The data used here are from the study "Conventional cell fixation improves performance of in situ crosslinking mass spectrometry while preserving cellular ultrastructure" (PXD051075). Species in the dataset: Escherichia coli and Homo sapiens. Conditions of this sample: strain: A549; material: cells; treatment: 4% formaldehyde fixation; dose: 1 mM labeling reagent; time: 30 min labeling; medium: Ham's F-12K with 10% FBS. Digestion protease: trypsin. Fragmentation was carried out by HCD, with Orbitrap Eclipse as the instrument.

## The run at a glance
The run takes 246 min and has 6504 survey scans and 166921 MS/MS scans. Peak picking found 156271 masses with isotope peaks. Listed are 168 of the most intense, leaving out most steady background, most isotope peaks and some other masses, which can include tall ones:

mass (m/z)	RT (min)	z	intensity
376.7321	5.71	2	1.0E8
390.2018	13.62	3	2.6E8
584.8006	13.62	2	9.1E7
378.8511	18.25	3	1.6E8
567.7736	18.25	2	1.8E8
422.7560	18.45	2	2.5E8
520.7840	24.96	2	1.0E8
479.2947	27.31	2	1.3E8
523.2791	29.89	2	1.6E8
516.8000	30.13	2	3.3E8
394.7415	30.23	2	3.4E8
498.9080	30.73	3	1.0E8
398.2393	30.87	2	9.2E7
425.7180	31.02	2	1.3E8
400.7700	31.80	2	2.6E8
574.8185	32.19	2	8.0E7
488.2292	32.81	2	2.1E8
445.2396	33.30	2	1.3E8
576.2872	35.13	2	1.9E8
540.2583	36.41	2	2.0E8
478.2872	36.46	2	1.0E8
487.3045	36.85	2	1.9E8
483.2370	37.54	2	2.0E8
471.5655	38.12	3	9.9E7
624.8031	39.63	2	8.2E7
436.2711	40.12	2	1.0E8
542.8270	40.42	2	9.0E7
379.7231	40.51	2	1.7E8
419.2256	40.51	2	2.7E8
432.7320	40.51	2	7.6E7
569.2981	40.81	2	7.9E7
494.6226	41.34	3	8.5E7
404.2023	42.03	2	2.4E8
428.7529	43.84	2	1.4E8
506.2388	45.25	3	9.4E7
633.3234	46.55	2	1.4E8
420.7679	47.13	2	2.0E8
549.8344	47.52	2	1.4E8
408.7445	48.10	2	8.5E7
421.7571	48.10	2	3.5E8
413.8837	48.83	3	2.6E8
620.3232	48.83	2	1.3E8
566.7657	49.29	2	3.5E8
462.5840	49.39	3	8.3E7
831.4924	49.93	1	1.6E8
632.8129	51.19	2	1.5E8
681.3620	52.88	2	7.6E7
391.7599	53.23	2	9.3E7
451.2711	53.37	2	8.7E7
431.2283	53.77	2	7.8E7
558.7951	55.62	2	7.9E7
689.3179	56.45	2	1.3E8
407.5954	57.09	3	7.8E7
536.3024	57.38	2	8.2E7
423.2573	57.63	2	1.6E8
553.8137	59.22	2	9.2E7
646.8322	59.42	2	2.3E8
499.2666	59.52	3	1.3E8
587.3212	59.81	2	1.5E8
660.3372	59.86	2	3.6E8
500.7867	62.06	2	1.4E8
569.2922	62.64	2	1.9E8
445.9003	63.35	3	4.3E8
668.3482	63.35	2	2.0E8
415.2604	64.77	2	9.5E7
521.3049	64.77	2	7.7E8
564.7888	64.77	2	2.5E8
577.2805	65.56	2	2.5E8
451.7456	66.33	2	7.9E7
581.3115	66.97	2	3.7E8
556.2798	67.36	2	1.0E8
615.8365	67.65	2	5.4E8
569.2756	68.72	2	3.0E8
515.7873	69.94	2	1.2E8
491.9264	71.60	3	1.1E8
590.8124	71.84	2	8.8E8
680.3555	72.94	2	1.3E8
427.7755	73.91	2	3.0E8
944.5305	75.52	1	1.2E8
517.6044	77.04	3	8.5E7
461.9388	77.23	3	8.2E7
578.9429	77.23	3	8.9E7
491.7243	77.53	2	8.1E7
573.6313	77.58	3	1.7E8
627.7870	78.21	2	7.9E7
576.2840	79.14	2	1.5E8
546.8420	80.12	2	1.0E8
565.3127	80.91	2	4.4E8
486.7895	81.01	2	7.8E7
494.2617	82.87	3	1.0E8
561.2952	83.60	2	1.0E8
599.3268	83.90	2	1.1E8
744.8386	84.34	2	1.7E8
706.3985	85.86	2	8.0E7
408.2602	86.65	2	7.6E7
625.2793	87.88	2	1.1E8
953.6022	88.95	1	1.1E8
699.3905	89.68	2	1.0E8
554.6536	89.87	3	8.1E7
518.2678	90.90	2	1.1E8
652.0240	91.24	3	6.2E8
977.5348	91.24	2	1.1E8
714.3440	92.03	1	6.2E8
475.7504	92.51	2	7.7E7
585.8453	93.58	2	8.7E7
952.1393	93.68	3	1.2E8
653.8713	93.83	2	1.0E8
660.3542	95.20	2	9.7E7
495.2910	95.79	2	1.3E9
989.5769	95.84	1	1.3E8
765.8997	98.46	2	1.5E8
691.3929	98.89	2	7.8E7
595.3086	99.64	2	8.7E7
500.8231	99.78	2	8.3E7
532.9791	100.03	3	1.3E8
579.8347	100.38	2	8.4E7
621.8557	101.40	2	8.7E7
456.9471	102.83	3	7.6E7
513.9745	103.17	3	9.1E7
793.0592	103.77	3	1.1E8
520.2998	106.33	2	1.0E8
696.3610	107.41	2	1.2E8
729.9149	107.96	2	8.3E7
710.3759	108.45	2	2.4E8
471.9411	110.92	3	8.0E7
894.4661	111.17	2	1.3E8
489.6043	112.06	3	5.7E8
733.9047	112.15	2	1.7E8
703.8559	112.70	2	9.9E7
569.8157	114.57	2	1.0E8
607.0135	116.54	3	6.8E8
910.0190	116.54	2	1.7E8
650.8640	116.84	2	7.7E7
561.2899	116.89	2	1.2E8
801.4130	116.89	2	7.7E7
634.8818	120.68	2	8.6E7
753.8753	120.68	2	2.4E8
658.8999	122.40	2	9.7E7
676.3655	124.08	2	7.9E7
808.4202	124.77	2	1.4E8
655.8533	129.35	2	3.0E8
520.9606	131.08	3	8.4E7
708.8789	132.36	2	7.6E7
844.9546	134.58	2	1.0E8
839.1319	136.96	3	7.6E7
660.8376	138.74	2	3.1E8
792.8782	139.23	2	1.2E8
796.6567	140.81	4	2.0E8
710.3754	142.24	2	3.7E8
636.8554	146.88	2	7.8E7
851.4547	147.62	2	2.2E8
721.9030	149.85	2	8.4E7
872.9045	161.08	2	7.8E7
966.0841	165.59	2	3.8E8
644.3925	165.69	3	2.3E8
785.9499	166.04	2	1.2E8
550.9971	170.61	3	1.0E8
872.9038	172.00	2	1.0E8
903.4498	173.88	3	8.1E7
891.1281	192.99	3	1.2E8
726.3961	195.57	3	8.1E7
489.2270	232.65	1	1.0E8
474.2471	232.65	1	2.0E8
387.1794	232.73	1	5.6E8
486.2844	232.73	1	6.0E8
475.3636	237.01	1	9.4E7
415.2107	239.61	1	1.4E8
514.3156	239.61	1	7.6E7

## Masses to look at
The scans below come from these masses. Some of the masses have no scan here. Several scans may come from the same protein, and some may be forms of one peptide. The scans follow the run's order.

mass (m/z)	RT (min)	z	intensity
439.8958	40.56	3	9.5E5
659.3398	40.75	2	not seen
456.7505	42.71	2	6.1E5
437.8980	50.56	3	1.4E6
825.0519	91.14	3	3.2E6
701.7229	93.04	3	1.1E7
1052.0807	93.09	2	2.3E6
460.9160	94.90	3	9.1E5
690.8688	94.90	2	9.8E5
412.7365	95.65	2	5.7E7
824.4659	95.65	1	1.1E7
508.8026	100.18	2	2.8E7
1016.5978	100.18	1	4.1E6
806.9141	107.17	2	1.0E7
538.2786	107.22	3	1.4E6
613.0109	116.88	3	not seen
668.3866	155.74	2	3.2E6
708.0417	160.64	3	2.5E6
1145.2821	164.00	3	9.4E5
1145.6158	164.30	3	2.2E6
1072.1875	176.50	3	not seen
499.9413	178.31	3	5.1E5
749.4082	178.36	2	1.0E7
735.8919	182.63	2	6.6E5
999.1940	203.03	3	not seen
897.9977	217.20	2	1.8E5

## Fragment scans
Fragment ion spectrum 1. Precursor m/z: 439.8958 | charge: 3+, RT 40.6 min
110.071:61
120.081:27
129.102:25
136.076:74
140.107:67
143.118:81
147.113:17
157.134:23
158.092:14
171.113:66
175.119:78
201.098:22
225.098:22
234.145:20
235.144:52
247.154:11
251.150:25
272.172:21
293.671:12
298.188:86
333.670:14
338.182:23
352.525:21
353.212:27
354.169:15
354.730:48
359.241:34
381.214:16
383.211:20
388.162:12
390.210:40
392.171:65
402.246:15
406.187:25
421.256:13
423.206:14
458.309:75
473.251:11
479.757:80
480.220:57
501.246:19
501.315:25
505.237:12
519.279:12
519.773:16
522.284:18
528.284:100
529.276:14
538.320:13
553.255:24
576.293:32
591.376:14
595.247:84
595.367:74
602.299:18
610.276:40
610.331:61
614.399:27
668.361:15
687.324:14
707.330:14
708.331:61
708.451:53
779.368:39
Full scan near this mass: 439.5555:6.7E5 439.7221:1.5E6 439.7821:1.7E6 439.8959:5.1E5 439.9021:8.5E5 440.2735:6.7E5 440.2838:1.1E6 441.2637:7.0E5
Peak labels: 175.119 y1; 392.171 y3; 576.293 y4; 338.182 b3; 501.246 b4; 158.092 y1-17; 687.324 y5-17; 473.251 a4; 110.071 immonium H; 136.076 immonium Y
Shortlist:
- LSHYLQK[Propionyl]GC[Carbamidomethyl]R (more likely than not)

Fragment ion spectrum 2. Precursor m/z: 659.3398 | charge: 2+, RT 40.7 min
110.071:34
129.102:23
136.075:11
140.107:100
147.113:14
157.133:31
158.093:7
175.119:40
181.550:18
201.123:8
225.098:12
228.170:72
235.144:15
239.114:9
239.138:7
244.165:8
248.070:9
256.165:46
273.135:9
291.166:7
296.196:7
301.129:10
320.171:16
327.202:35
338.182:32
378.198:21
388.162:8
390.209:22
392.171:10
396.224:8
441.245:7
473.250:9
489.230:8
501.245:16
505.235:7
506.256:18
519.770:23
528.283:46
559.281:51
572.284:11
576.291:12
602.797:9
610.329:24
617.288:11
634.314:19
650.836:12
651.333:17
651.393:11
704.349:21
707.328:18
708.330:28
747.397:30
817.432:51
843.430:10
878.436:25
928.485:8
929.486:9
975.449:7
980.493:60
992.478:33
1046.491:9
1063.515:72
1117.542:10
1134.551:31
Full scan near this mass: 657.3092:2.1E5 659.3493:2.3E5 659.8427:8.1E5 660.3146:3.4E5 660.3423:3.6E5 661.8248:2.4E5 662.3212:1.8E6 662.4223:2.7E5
Peak labels: 175.119 y1; 392.171 y3; 576.291 y4; 704.349 y5; 817.432 y6; 980.493 y7; 559.281 y8^2; 602.797 y9^2; 201.123 b2; 338.182 b3; 501.245 b4; 572.284 b9^2; 158.093 y1-17; 320.171 b3-18; 473.250 a4; 388.162 internal-SHY; 110.071 immonium H; 136.075 immonium Y
Shortlist:
- LSHYLQK[Propionyl]GC[Carbamidomethyl]R (highly likely)

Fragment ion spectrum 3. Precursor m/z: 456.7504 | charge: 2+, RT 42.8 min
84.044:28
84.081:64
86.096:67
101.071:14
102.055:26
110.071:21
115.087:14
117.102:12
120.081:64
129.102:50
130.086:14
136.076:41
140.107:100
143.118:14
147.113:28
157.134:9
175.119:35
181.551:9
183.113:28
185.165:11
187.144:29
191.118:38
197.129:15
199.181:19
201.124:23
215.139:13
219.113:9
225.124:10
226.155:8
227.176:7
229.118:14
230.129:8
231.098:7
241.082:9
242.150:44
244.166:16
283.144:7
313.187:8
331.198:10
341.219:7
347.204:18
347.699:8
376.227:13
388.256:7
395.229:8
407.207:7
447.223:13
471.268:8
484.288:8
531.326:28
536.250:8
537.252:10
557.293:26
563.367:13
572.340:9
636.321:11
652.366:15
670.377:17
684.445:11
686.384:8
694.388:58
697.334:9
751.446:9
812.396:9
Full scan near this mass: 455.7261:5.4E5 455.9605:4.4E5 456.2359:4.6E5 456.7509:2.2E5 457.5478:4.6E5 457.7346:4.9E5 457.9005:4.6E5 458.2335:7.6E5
Peak labels: 175.119 y1; 347.204 y3; 531.326 y4; 694.388 y5; 347.699 y5^2; 219.113 b2; 191.118 a2; 120.081 immonium F; 136.076 immonium Y
Shortlist:
- AFYK[Propionyl]TAR (highly likely)

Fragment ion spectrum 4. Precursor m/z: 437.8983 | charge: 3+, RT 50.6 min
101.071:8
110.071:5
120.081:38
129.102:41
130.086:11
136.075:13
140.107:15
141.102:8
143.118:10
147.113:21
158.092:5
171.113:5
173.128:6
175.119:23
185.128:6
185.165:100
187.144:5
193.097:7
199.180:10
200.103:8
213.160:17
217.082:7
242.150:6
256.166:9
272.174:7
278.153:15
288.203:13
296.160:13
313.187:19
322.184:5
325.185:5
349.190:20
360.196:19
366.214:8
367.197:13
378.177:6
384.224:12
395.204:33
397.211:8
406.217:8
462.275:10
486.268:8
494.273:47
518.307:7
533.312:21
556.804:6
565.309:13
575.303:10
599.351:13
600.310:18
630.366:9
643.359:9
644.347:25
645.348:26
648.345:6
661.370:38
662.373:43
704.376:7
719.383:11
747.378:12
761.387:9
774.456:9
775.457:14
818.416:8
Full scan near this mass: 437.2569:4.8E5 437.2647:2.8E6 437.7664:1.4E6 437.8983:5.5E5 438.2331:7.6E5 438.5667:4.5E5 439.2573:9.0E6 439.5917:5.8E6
Peak labels: 175.119 y1; 395.204 y3; 494.273 y4; 565.309 y5; 486.268 b4; 600.310 b5; 747.378 b6; 818.416 b7; 158.092 y1-17; 378.177 y3-17; 187.144 a2; 719.383 a6; 120.081 immonium F; 136.075 immonium Y
Shortlist:
- LTRN[Deamidated]NFAVGYR (highly likely)
- LTRNN[Deamidated]FAVGYR (less likely)

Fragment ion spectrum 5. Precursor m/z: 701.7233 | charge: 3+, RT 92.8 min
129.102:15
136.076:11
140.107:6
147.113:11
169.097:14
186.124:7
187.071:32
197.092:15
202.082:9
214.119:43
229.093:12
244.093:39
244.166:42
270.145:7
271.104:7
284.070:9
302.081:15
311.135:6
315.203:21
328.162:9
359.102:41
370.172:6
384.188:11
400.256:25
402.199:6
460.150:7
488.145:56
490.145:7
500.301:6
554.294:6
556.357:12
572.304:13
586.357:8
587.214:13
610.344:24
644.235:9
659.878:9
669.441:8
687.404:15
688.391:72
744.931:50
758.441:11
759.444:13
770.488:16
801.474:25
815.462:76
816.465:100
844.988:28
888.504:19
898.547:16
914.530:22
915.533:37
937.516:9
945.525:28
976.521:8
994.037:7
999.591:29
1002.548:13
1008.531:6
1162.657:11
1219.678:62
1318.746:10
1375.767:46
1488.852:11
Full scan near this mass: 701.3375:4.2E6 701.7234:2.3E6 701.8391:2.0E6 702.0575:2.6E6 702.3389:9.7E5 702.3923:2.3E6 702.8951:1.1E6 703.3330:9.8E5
Peak labels: 147.113 y1; 400.256 y4; 556.357 y5; 669.441 y6; 770.488 y7; 898.547 y8; 999.591 y9; 500.301 y9^2; 1162.657 y10; 1219.678 y11; 610.344 y11^2; 1318.746 y12; 659.878 y12^2; 1375.767 y13; 688.391 y13^2; 1488.852 y14; 744.931 y14^2; 801.474 y15^2; 844.988 y16^2; 888.504 y17^2; 945.525 y18^2; 1002.548 y19^2; 214.119 b2; 328.162 b3; 129.102 y1-18; 994.037 y19-17^2; 197.092 b2-17; 311.135 b3-17; 186.124 a2; 202.082 internal-NS; 229.093 internal-NN; 402.199 internal-NSSL; 136.076 immonium Y
Shortlist:
- VNNSSLIGVGYTQTLRPGVK (almost certain)

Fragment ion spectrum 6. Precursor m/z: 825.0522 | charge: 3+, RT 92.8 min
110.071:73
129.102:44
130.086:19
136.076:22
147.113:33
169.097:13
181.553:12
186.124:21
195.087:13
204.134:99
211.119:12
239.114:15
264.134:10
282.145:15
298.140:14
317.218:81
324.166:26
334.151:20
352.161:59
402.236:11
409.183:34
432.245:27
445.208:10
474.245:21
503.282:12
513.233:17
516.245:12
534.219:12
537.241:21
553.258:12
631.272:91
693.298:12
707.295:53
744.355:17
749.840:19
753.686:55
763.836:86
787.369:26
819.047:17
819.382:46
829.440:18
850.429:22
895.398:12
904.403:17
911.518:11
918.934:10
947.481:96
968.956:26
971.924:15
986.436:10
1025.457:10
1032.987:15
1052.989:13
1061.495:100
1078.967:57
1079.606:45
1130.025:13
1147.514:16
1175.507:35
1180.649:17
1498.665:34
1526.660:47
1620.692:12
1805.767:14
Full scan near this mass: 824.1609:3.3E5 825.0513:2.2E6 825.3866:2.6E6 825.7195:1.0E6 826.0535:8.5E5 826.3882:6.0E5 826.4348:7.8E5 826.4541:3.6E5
Peak labels: 147.113 y1; 204.134 y2; 317.218 y3; 432.245 y4; 503.282 y5; 850.429 y8; 947.481 y9; 474.245 y9^2; 968.956 y17^2; 1032.987 y18^2; 1061.495 y19^2; 1130.025 y20^2; 753.686 y20^3; 787.369 y21^3; 352.161 b3; 409.183 b4; 537.241 b5; 1025.457 b9; 513.233 b9^2; 707.295 b12^2; 1526.660 b13; 763.836 b13^2; 904.403 b16^2; 1078.967 b19^2; 129.102 y1-18; 130.086 y1-17; 186.124 y2-18; 1052.989 y19-17^2; 334.151 b3-18; 895.398 b16-18^2; 324.166 a3; 1498.665 a13; 819.047 precursor-18^3; 819.382 precursor-17^3; 195.087 internal-HG; 211.119 internal-TH-28; 239.114 internal-TH; 264.134 internal-PPS-18; 282.145 internal-PPS; 445.208 internal-PPSY; 516.245 internal-PPSYA; 534.219 internal-PSYAD; 631.272 internal-PPSYAD; 110.071 immonium H; 136.076 immonium Y
Shortlist:
- [Acetyl]-ATHGQTC[Carbamidomethyl]ARPMC[Carbamidomethyl]IPPSYADLGK (almost certain)

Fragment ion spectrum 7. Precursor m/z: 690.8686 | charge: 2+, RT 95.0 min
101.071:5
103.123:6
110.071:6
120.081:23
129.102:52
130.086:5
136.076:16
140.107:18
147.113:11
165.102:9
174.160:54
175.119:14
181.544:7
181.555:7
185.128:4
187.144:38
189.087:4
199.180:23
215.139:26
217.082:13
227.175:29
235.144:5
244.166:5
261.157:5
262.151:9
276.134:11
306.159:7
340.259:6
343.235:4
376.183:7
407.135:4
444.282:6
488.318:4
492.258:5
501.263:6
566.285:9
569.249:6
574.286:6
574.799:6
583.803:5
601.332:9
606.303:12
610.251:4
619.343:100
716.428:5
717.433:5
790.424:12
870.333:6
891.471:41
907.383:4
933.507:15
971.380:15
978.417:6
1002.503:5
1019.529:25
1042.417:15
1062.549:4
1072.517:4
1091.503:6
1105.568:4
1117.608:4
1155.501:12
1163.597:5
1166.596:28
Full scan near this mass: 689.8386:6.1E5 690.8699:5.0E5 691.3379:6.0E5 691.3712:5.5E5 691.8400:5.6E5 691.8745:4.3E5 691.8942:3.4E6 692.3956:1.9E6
Peak labels: 175.119 y1; 306.159 y2; 492.258 y4; 606.303 y5; 790.424 y6; 891.471 y7; 1019.529 y8; 1166.596 y9; 583.803 y9^2; 215.139 b2; 1002.503 y8-17; 501.263 y8-18^2; 574.799 y9-18^2; 574.286 b5-17; 187.144 a2; 101.071 immonium Q; 120.081 immonium F
Shortlist:
- TLFQTK[Propionyl]NSVMR (highly likely)

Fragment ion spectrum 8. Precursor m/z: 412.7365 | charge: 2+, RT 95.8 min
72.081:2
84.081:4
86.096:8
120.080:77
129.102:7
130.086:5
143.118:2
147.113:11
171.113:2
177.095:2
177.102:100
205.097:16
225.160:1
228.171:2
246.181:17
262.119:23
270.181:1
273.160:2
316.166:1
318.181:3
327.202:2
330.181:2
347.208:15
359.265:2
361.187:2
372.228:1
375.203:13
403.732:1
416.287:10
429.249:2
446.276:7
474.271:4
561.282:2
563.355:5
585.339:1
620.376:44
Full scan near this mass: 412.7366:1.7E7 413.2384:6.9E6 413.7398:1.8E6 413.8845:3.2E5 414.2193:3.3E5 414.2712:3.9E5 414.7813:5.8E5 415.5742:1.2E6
Peak labels: 147.113 y1; 246.181 y2; 359.265 y3; 416.287 y4; 563.355 y5; 620.376 y6; 205.097 b2; 262.119 b3; 129.102 y1-18; 130.086 y1-17; 228.171 y2-18; 561.282 b6-18; 177.102 a2; 403.732 precursor-18^2; 143.118 internal-GL-28; 171.113 internal-GL; 270.181 internal-GLV; 318.181 internal-FGL; 375.203 internal-GFGL; 72.081 immonium V; 84.081 immonium K-17; 86.096 immonium L/I; 120.080 immonium F
Shortlist:
- GFGFGLVK (almost certain)

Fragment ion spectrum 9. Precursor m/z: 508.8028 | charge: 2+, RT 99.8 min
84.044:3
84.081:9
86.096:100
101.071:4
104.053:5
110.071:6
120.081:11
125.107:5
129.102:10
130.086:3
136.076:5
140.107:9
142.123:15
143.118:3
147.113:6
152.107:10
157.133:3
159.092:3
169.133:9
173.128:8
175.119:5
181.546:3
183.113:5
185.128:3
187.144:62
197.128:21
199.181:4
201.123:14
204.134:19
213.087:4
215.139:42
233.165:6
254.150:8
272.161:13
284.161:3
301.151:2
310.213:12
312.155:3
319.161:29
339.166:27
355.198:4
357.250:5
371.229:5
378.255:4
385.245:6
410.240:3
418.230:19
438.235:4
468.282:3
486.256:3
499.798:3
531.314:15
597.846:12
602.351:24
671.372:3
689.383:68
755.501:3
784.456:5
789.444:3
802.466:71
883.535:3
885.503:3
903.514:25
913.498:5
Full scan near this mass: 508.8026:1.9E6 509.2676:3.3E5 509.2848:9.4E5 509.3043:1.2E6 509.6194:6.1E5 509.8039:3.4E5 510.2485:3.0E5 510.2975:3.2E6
Peak labels: 147.113 y1; 204.134 y2; 319.161 y3; 418.230 y4; 531.314 y5; 602.351 y6; 689.383 y7; 802.466 y8; 903.514 y9; 215.139 b2; 129.102 y1-18; 130.086 y1-17; 301.151 y3-18; 671.372 y7-18; 784.456 y8-18; 885.503 y9-18; 197.128 b2-18; 310.213 b3-18; 468.282 b5-18; 187.144 a2; 499.798 precursor-18^2; 157.133 internal-AL-28; 173.128 internal-LS-28; 183.113 internal-LS-18; 185.128 internal-AL; 201.123 internal-LS; 254.150 internal-LSA-18; 272.161 internal-LSA; 371.229 internal-SALV; 385.245 internal-LSAL; 84.081 immonium K-17; 86.096 immonium L/I
Shortlist:
- LTLSALVDGK (almost certain)

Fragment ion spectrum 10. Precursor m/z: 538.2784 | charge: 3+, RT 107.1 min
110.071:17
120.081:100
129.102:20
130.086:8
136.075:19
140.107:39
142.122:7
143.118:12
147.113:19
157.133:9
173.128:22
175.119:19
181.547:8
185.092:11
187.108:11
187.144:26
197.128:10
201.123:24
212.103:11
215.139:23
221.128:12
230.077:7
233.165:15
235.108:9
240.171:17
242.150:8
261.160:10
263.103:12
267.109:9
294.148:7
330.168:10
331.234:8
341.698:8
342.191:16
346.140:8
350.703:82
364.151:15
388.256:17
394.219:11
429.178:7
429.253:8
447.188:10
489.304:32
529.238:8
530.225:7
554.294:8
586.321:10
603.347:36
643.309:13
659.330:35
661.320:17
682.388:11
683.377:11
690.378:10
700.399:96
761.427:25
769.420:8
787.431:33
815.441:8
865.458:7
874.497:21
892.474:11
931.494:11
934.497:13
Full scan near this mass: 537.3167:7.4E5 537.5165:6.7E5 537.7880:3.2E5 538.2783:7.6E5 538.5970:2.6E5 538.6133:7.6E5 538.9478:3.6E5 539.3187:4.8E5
Peak labels: 147.113 y1; 331.234 y2; 388.256 y3; 489.304 y4; 603.347 y5; 700.399 y6; 350.703 y6^2; 787.431 y7; 394.219 y7^2; 934.497 y8; 215.139 b2; 129.102 y1-18; 130.086 y1-17; 586.321 y5-17; 682.388 y6-18; 683.377 y6-17; 341.698 y6-18^2; 342.191 y6-17^2; 769.420 y7-18; 197.128 b2-18; 661.320 b6-18; 187.144 a2; 185.092 internal-SP; 212.103 internal-PN; 235.108 internal-FS; 242.150 internal-GK[Propionyl]; 263.103 internal-FD; 346.140 internal-TFD-18; 364.151 internal-TFD; 554.294 internal-PNTGK[Propionyl]; 120.081 immonium F
Shortlist:
- LTFDTTFSPNTGK[Propionyl]K (highly likely)

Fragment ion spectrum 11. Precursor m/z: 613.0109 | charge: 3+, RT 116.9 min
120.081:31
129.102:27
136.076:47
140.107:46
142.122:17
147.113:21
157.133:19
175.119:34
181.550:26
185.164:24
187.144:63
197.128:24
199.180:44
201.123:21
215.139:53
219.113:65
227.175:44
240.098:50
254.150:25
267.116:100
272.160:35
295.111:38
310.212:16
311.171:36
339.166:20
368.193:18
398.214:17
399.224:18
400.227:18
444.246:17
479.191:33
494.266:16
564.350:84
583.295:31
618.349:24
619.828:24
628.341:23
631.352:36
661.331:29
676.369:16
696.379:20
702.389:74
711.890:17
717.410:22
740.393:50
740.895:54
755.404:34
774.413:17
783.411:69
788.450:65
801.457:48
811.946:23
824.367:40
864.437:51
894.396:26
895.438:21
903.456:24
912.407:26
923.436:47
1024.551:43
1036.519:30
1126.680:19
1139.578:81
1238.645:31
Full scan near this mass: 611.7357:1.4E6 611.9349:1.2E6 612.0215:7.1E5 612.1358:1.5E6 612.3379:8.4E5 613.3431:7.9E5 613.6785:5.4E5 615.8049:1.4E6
Relative to scan 9, this peptide measures about 820.42 Da heavier. The peaks in common include scan 9's b2 and y1. Moved by the same mass: that scan's y2 to 1024.551 (y10 here), y3 to 1139.578 (y11 here), y4 to 1238.645 (y12 here).
Peak labels: 147.113 y1; 398.214 y4; 583.295 y6; 696.379 y7; 783.411 y8; 1024.551 y10; 1139.578 y11; 1238.645 y12; 619.828 y12^2; 676.369 y13^2; 711.890 y14^2; 755.404 y15^2; 811.946 y16^2; 215.139 b2; 129.102 y1-18; 197.128 b2-18; 310.212 b3-18; 187.144 a2; 254.150 internal-LSA-18; 272.160 internal-LSA; 399.224 internal-ALVD
Shortlist:
- LTLSALVDGK[Propionyl]SINAGGHK (highly likely)

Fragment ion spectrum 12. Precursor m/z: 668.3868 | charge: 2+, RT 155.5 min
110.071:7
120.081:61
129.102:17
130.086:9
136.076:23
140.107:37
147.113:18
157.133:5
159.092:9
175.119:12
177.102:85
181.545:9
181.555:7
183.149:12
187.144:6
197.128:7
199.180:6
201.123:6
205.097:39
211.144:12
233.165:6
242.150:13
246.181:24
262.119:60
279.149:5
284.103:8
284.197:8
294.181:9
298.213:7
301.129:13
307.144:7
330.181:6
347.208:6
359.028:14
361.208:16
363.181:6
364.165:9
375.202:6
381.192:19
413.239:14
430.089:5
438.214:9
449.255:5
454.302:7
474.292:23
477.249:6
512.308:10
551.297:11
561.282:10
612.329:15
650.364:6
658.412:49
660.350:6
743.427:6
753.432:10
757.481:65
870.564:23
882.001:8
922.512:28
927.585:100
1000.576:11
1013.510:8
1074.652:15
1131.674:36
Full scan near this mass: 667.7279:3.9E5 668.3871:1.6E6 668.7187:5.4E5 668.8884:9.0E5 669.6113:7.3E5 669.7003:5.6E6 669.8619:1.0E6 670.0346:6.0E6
Compared with scan 8, the neutral mass is about 511.30 Da heavier. Shared peaks include that scan's b2, b3, y1 and y2. Shifted by that mass: that scan's y3 to 870.564 (y7 here), y4 to 927.585 (y8 here), y5 to 1074.652 (y9 here), y6 to 1131.674 (y10 here).
Peak labels: 147.113 y1; 246.181 y2; 361.208 y3; 474.292 y4; 658.412 y5; 757.481 y6; 870.564 y7; 927.585 y8; 1074.652 y9; 1131.674 y10; 205.097 b2; 262.119 b3; 129.102 y1-18; 130.086 y1-17; 561.282 b6-18; 660.350 b7-18; 177.102 a2; 284.197 internal-VK[Propionyl]; 298.213 internal-K[Propionyl]L; 375.202 internal-GFGL; 413.239 internal-K[Propionyl]LD; 454.302 internal-GLVK[Propionyl]; 512.308 internal-VK[Propionyl]LD; 120.081 immonium F
Shortlist:
- GFGFGLVK[Propionyl]LDVK (highly likely)

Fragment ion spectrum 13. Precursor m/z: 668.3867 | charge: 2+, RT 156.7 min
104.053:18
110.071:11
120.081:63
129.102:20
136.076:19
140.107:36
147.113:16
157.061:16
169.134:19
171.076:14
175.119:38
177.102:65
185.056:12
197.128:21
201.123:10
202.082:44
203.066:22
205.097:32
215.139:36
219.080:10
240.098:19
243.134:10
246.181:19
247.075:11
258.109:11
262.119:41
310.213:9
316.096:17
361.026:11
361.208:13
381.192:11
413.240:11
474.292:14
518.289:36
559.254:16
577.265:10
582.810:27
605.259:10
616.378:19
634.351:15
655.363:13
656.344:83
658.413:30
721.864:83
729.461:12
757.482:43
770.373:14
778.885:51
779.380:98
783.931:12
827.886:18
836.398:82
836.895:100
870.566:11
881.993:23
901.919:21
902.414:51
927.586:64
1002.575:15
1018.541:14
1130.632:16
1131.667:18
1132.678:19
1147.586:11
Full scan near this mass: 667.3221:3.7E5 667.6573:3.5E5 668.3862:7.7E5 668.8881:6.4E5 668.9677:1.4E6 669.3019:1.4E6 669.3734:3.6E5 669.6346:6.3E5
The same precursor as scan 12. Shared peaks include that scan's y2, y3, y4, y5, y6, y7, y8 and y10.
Peak labels: 147.113 y1; 246.181 y2; 361.208 y3; 474.292 y4; 658.413 y5; 757.482 y6; 870.566 y7; 927.586 y8; 1131.667 y10; 205.097 b2; 262.119 b3; 129.102 y1-18; 177.102 a2; 413.240 internal-K[Propionyl]LD; 120.081 immonium F; 1132.678 y10 iso1
Shortlist:
- GFGFGLVK[Propionyl]LDVK (highly likely)

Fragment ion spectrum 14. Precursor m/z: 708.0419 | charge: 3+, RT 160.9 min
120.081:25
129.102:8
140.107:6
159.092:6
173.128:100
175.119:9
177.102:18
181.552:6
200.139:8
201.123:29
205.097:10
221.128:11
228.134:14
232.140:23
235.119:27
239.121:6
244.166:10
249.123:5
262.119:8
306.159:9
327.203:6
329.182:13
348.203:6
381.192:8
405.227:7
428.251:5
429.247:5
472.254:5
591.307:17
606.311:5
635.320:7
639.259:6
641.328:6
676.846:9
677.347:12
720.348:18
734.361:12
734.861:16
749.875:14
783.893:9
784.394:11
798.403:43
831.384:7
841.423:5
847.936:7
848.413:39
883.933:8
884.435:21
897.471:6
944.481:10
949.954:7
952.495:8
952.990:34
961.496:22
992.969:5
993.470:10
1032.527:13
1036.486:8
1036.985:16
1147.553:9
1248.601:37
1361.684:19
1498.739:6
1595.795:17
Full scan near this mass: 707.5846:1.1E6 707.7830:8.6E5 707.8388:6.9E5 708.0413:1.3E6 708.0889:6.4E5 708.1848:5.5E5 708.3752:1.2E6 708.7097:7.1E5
Peak labels: 175.119 y1; 306.159 y2; 405.227 y3; 591.307 y4; 720.348 y5; 848.413 y6; 961.496 y7; 1032.527 y8; 1147.553 y9; 1248.601 y10; 1361.684 y11; 1498.739 y12; 749.875 y12^2; 1595.795 y13; 798.403 y13^2; 847.936 y14^2; 897.471 y15^2; 201.123 b2; 329.182 b3; 428.251 b4; 831.384 y6-17; 952.495 y16-18^2; 952.990 y16-17^2; 429.247 b8-17^2; 173.128 a2; 200.139 internal-VQ-28; 228.134 internal-VQ; 235.119 internal-PH; 327.203 internal-VQV; 348.203 internal-PHI; 159.092 immonium W
Shortlist:
- TVQVVPHITDAIQEWVMR (almost certain)

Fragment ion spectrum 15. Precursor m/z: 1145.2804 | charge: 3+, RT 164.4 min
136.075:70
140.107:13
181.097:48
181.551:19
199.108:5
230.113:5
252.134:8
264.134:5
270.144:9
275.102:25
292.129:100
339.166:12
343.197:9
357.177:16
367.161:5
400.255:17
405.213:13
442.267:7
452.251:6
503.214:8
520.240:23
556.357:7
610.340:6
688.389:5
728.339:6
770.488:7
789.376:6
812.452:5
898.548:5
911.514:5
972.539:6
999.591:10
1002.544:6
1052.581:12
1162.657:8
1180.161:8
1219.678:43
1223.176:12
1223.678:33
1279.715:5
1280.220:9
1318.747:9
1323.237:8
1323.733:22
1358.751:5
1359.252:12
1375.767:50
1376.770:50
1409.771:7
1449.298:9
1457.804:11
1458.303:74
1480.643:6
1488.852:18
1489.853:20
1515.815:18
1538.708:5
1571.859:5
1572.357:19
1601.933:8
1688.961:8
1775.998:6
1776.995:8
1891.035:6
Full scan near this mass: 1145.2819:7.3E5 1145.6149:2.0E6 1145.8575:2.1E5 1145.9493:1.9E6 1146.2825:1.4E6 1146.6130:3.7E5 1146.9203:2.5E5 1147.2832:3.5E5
Against scan 5, this peptide measures about 1330.67 Da heavier. Recurring here: scan 5's y10, y11, y11^2, y12, y13, y13^2, y14 and y19^2.
Peak labels: 400.255 y4; 556.357 y5; 770.488 y7; 898.548 y8; 999.591 y9; 1162.657 y10; 1219.678 y11; 610.340 y11^2; 1318.747 y12; 1375.767 y13; 688.389 y13^2; 1488.852 y14; 1601.933 y15; 1688.961 y16; 1775.998 y17; 1002.544 y19^2; 1223.176 y23^2; 1279.715 y24^2; 1323.237 y25^2; 1358.751 y26^2; 1457.804 y28^2; 1571.859 y30^2; 292.129 b2; 405.213 b3; 520.240 b4; 789.376 b7; 1449.298 y28-17^2; 275.102 b2-17; 503.214 b4-17; 264.134 a2; 181.097 internal-PT-18; 199.108 internal-PT; 230.113 internal-TQ; 252.134 internal-PTA-18; 270.144 internal-PTA; 343.197 internal-SAK[Propionyl]; 357.177 internal-QLD; 442.267 internal-SAK[Propionyl]V; 136.075 immonium Y; 1223.678 y23^2 iso1; 1280.220 y24^2 iso1; 1323.733 y25^2 iso1; 1359.252 y26^2 iso1; 1376.770 y13 iso1; 1489.853 y14 iso1; 1776.995 y17 iso1
Shortlist:
- YQLDPTASISAK[Propionyl]VNNSSLIGVGYTQTLRPGVK (highly likely)

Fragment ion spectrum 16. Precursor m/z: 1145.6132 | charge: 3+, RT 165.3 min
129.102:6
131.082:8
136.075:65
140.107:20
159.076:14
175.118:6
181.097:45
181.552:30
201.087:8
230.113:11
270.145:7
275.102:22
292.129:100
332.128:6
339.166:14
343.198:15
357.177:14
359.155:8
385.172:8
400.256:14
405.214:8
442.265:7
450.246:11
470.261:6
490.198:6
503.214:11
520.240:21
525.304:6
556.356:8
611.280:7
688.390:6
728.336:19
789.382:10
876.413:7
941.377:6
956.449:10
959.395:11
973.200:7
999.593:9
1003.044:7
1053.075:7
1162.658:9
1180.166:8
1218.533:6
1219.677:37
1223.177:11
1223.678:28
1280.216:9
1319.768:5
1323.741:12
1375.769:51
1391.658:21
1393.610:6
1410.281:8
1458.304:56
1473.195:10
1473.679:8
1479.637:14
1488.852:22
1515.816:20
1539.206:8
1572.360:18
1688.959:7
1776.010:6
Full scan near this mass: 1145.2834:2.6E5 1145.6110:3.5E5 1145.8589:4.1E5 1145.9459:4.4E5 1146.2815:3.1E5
Compared with scan 15, this peptide measures about 1.00 Da heavier. Shared peaks include scan 15's y9, y10, y11, y13, y13^2, y14, y16 and y17. Shifted by that mass, divided by the ion's charge: scan 15's y23^2 to 1223.678, y24^2 to 1280.216, y25^2 to 1323.741, y28^2 to 1458.304, y30^2 to 1572.360.
Peak labels: 400.256 y4; 556.356 y5; 999.593 y9; 1162.658 y10; 1219.677 y11; 1375.769 y13; 688.390 y13^2; 1488.852 y14; 1688.959 y16; 1776.010 y17; 1180.166 y22^2; 1223.678 y23^2; 1280.216 y24^2; 1323.741 y25^2; 1458.304 y28^2; 1515.816 y29^2; 1572.360 y30^2; 292.129 b2; 405.214 b3; 520.240 b4; 789.382 b7; 876.413 b8; 129.102 y1-18; 275.102 b2-17; 503.214 b4-17; 131.082 internal-AS-28; 159.076 internal-AS; 230.113 internal-TQ; 270.145 internal-PTA; 343.198 internal-QTL; 357.177 internal-QLD; 385.172 internal-DPTA; 470.261 internal-PTASI; 136.075 immonium Y
Shortlist:
- YQLDPTASISAK[Carbamidomethyl]VNNSSLIGVGYTQTLRPGVK (more likely than not)

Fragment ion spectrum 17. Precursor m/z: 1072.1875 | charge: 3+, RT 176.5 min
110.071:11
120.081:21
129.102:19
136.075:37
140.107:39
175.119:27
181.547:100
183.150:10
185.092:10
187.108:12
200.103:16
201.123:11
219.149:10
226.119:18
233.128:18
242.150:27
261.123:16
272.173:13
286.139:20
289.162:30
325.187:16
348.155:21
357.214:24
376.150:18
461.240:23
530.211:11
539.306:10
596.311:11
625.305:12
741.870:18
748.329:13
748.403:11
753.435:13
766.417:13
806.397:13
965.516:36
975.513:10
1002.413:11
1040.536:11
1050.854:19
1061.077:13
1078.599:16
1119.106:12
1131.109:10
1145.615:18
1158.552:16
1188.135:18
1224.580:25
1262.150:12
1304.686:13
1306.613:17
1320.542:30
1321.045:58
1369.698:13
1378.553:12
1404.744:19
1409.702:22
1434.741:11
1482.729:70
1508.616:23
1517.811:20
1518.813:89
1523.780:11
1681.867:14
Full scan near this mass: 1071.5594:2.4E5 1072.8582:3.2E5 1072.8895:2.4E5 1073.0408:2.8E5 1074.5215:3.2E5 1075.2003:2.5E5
Peak labels: 175.119 y1; 289.162 y3; 539.306 y5; 753.435 y7; 965.516 y9; 1078.599 y10; 1409.702 y13; 1224.580 y22^2; 766.417 b6; 748.403 b6-18; 625.305 b11-17^2; 219.149 a2; 357.214 internal-TK[Propionyl]A; 110.071 immonium H; 120.081 immonium F; 136.075 immonium Y
Shortlist:
- FVTK[Propionyl]AYPVSGC[Carbamidomethyl]FDYLSEDLPDTIHIGGR picked at isotope +1 (about even)

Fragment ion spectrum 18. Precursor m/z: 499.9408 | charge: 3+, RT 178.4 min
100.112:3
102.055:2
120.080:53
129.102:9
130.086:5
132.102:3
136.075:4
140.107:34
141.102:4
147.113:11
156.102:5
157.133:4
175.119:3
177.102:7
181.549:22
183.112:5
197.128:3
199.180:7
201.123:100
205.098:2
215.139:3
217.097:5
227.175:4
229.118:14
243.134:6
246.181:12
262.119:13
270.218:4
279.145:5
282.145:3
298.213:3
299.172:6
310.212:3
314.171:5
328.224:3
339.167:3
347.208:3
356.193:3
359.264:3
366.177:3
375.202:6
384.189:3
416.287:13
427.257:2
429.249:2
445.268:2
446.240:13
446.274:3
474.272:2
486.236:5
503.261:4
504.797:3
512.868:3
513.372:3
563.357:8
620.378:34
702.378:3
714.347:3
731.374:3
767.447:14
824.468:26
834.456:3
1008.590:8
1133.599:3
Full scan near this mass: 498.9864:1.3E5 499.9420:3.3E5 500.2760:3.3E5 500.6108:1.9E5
Compared with scan 8, this peptide measures about 673.34 Da heavier. Shared peaks include scan 8's y1, y2, y3, y4, y5 and y6.
Peak labels: 147.113 y1; 246.181 y2; 359.264 y3; 416.287 y4; 563.357 y5; 620.378 y6; 767.447 y7; 824.468 y8; 1008.590 y9; 504.797 y9^2; 229.118 b2; 731.374 b6; 129.102 y1-18; 130.086 y1-17; 714.347 b6-17; 201.123 a2; 177.102 internal-GF-28; 205.098 internal-GF; 262.119 internal-FN; 299.172 internal-NK[Propionyl]; 356.193 internal-NK[Propionyl]G; 375.202 internal-IFN; 446.240 internal-FNK[Propionyl]; 503.261 internal-FNK[Propionyl]G; 120.080 immonium F
Shortlist:
- DIFNK[Propionyl]GFGFGLVK (highly likely)

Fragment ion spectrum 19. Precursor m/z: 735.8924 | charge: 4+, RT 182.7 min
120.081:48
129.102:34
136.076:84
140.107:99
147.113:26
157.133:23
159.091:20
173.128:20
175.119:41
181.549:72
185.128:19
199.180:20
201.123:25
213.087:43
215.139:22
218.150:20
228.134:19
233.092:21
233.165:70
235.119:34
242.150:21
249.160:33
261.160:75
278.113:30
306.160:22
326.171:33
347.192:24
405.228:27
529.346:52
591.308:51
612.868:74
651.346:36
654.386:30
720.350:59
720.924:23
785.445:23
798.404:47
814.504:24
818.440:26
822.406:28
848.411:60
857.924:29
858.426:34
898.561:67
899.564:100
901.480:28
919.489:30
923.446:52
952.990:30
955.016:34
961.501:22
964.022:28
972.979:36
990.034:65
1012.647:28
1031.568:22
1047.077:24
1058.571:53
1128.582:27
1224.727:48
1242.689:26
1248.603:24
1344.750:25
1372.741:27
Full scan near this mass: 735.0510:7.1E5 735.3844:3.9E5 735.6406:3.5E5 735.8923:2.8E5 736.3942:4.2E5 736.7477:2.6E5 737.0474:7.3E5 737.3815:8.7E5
Peak labels: 175.119 y1; 306.160 y2; 405.228 y3; 591.308 y4; 720.350 y5; 848.411 y6; 961.501 y7; 1248.603 y10; 798.404 y13^2; 818.440 b7; 919.489 b8; 1344.750 b12; 990.034 b18^2; 952.990 y16-17^2; 901.480 b8-18; 136.076 immonium Y; 159.091 immonium W
Shortlist:
- KGDYLGK[Propionyl]TVQVVPHITDAIQEWVMR picked at isotope +1 (less likely)
- K[Propionyl]GDYLGKTVQVVPHITDAIQEWVMR picked at isotope +1 (less likely)

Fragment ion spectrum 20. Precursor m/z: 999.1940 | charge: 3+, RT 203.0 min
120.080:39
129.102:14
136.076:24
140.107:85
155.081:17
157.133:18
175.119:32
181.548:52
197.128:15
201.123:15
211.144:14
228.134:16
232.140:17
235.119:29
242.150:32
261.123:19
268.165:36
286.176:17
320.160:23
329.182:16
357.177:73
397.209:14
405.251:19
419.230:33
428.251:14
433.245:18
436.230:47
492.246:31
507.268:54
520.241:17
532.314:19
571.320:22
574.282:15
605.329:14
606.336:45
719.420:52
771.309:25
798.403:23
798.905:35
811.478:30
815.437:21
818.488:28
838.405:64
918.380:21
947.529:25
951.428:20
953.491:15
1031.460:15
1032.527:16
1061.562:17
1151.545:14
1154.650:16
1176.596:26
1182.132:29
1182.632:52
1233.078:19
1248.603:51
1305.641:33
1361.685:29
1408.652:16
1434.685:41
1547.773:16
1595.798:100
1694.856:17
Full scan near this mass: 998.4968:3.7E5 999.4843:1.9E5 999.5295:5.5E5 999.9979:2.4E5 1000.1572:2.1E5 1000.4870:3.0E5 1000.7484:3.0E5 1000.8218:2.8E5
Relative to scan 14, the neutral mass is about 873.46 Da heavier. Recurring here: scan 14's y1, y8, y10, y11, y13 and y13^2.
Peak labels: 175.119 y1; 1032.527 y8; 574.282 y9^2; 1248.603 y10; 1361.685 y11; 1595.798 y13; 798.403 y13^2; 1694.856 y14; 1061.562 y18^2; 1182.132 y20^2; 242.150 b2; 357.177 b3; 520.241 b4; 157.133 a1; 329.182 a3; 492.246 a4; 428.251 internal-TVQV; 136.076 immonium Y; 798.905 y13^2 iso1; 1182.632 y20^2 iso1
Shortlist:
- K[Propionyl]GDYLGK[Propionyl]TVQVVPHITDAIQEWVMR (highly likely)

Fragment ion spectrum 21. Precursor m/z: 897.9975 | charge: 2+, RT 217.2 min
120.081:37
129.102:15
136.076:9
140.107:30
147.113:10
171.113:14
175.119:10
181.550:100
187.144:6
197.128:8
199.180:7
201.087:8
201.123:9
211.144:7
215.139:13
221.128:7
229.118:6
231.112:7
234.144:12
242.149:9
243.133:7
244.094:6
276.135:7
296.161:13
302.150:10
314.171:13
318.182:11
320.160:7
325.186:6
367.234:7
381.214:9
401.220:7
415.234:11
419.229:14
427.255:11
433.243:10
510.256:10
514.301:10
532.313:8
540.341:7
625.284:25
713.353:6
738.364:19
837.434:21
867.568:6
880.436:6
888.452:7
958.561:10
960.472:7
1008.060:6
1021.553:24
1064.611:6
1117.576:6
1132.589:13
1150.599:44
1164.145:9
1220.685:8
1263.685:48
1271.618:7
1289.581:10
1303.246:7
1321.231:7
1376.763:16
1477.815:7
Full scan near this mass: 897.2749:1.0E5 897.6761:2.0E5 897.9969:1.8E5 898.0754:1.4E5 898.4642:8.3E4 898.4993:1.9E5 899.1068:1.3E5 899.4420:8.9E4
Peak labels: 147.113 y1; 234.144 y2; 381.214 y3; 510.256 y4; 625.284 y5; 738.364 y6; 837.434 y7; 1021.553 y8; 1150.599 y9; 1263.685 y10; 1376.763 y11; 1477.815 y12; 171.113 b2; 318.182 b3; 419.229 b4; 532.313 b5; 958.561 b8; 129.102 y1-18; 1132.589 y9-18; 401.220 b4-18; 514.301 b5-18; 187.144 internal-TL-28; 197.128 internal-TL-18; 201.123 internal-LD-28; 215.139 internal-TL; 229.118 internal-LD; 243.133 internal-LE; 296.161 internal-EK[Propionyl]-18; 302.150 internal-AFT-18; 314.171 internal-EK[Propionyl]; 320.160 internal-AFT; 427.255 internal-LEK[Propionyl]; 433.243 internal-AFTL; 540.341 internal-LLEK[Propionyl]; 120.081 immonium F
Shortlist:
- VAFTLLEK[Propionyl]VLDEFSK (highly likely)

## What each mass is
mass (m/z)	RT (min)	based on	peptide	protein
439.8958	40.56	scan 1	LSHYLQK[Propionyl]GC[Carbamidomethyl]R (uncertain)	CTPS1, if the peptide is right
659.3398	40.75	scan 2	LSHYLQK[Propionyl]GC[Carbamidomethyl]R	CTPS1
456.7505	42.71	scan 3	AFYK[Propionyl]TAR	YKT6
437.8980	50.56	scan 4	LTRN[Deamidated]NFAVGYR (site uncertain)	VDAC2
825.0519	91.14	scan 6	[Acetyl]-ATHGQTC[Carbamidomethyl]ARPMC[Carbamidomethyl]IPPSYADLGK	VDAC2
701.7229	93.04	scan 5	VNNSSLIGVGYTQTLRPGVK	VDAC2
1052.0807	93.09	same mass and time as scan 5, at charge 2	VNNSSLIGVGYTQTLRPGVK	VDAC2
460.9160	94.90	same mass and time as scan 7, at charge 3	TLFQTK[Propionyl]NSVMR	CTPS1
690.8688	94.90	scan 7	TLFQTK[Propionyl]NSVMR	CTPS1
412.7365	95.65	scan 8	GFGFGLVK	VDAC2
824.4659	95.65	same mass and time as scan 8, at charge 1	GFGFGLVK	VDAC2
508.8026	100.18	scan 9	LTLSALVDGK	VDAC2
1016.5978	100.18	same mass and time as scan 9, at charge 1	LTLSALVDGK	VDAC2
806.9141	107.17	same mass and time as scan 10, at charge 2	LTFDTTFSPNTGK[Propionyl]K	VDAC2
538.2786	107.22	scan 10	LTFDTTFSPNTGK[Propionyl]K	VDAC2
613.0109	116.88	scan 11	LTLSALVDGK[Propionyl]SINAGGHK	VDAC2
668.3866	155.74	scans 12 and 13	GFGFGLVK[Propionyl]LDVK	VDAC2
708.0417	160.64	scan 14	TVQVVPHITDAIQEWVMR	CTPS1
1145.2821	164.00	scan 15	YQLDPTASISAK[Propionyl]VNNSSLIGVGYTQTLRPGVK	VDAC2
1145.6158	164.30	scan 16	YQLDPTASISAK[Carbamidomethyl]VNNSSLIGVGYTQTLRPGVK (uncertain)	VDAC2, if the peptide is right
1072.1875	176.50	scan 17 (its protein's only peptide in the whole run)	FVTK[Propionyl]AYPVSGC[Carbamidomethyl]FDYLSEDLPDTIHIGGR picked at isotope +1 (only a guess)	DIDO1, if the peptide is right (rests on one peptide)
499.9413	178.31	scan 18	DIFNK[Propionyl]GFGFGLVK	VDAC2
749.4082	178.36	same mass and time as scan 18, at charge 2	DIFNK[Propionyl]GFGFGLVK	VDAC2
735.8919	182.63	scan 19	KGDYLGK[Propionyl]TVQVVPHITDAIQEWVMR picked at isotope +1 (only a guess)	CTPS1, if the peptide is right
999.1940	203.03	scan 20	K[Propionyl]GDYLGK[Propionyl]TVQVVPHITDAIQEWVMR	CTPS1
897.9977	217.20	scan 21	VAFTLLEK[Propionyl]VLDEFSK	YKT6

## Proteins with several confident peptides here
- Scans 2, 7, 14 and 20: 4 peptides of CTP synthase 1 (CTPS1, P17812). These scans cover residues 103-127, 455-465 and 551-560 of its 591 residues. Scans 1 and 19 may belong here too.
- Scans 3 and 21: 2 peptides of Synaptobrevin homolog YKT6 (YKT6, O15498). These scans cover residues 89-103 and 183-189 of its 198 residues.
- Scans 4, 5, 6, 8, 9, 10, 11, 12, 13, 15 and 18: 10 peptides of Non-selective voltage-gated ion channel VDAC2 (VDAC2, P45880). These scans cover residues 2-23, 27-43, 108-121, 175-185 and 236-285 of its 294 residues. Scan 16 may belong here too.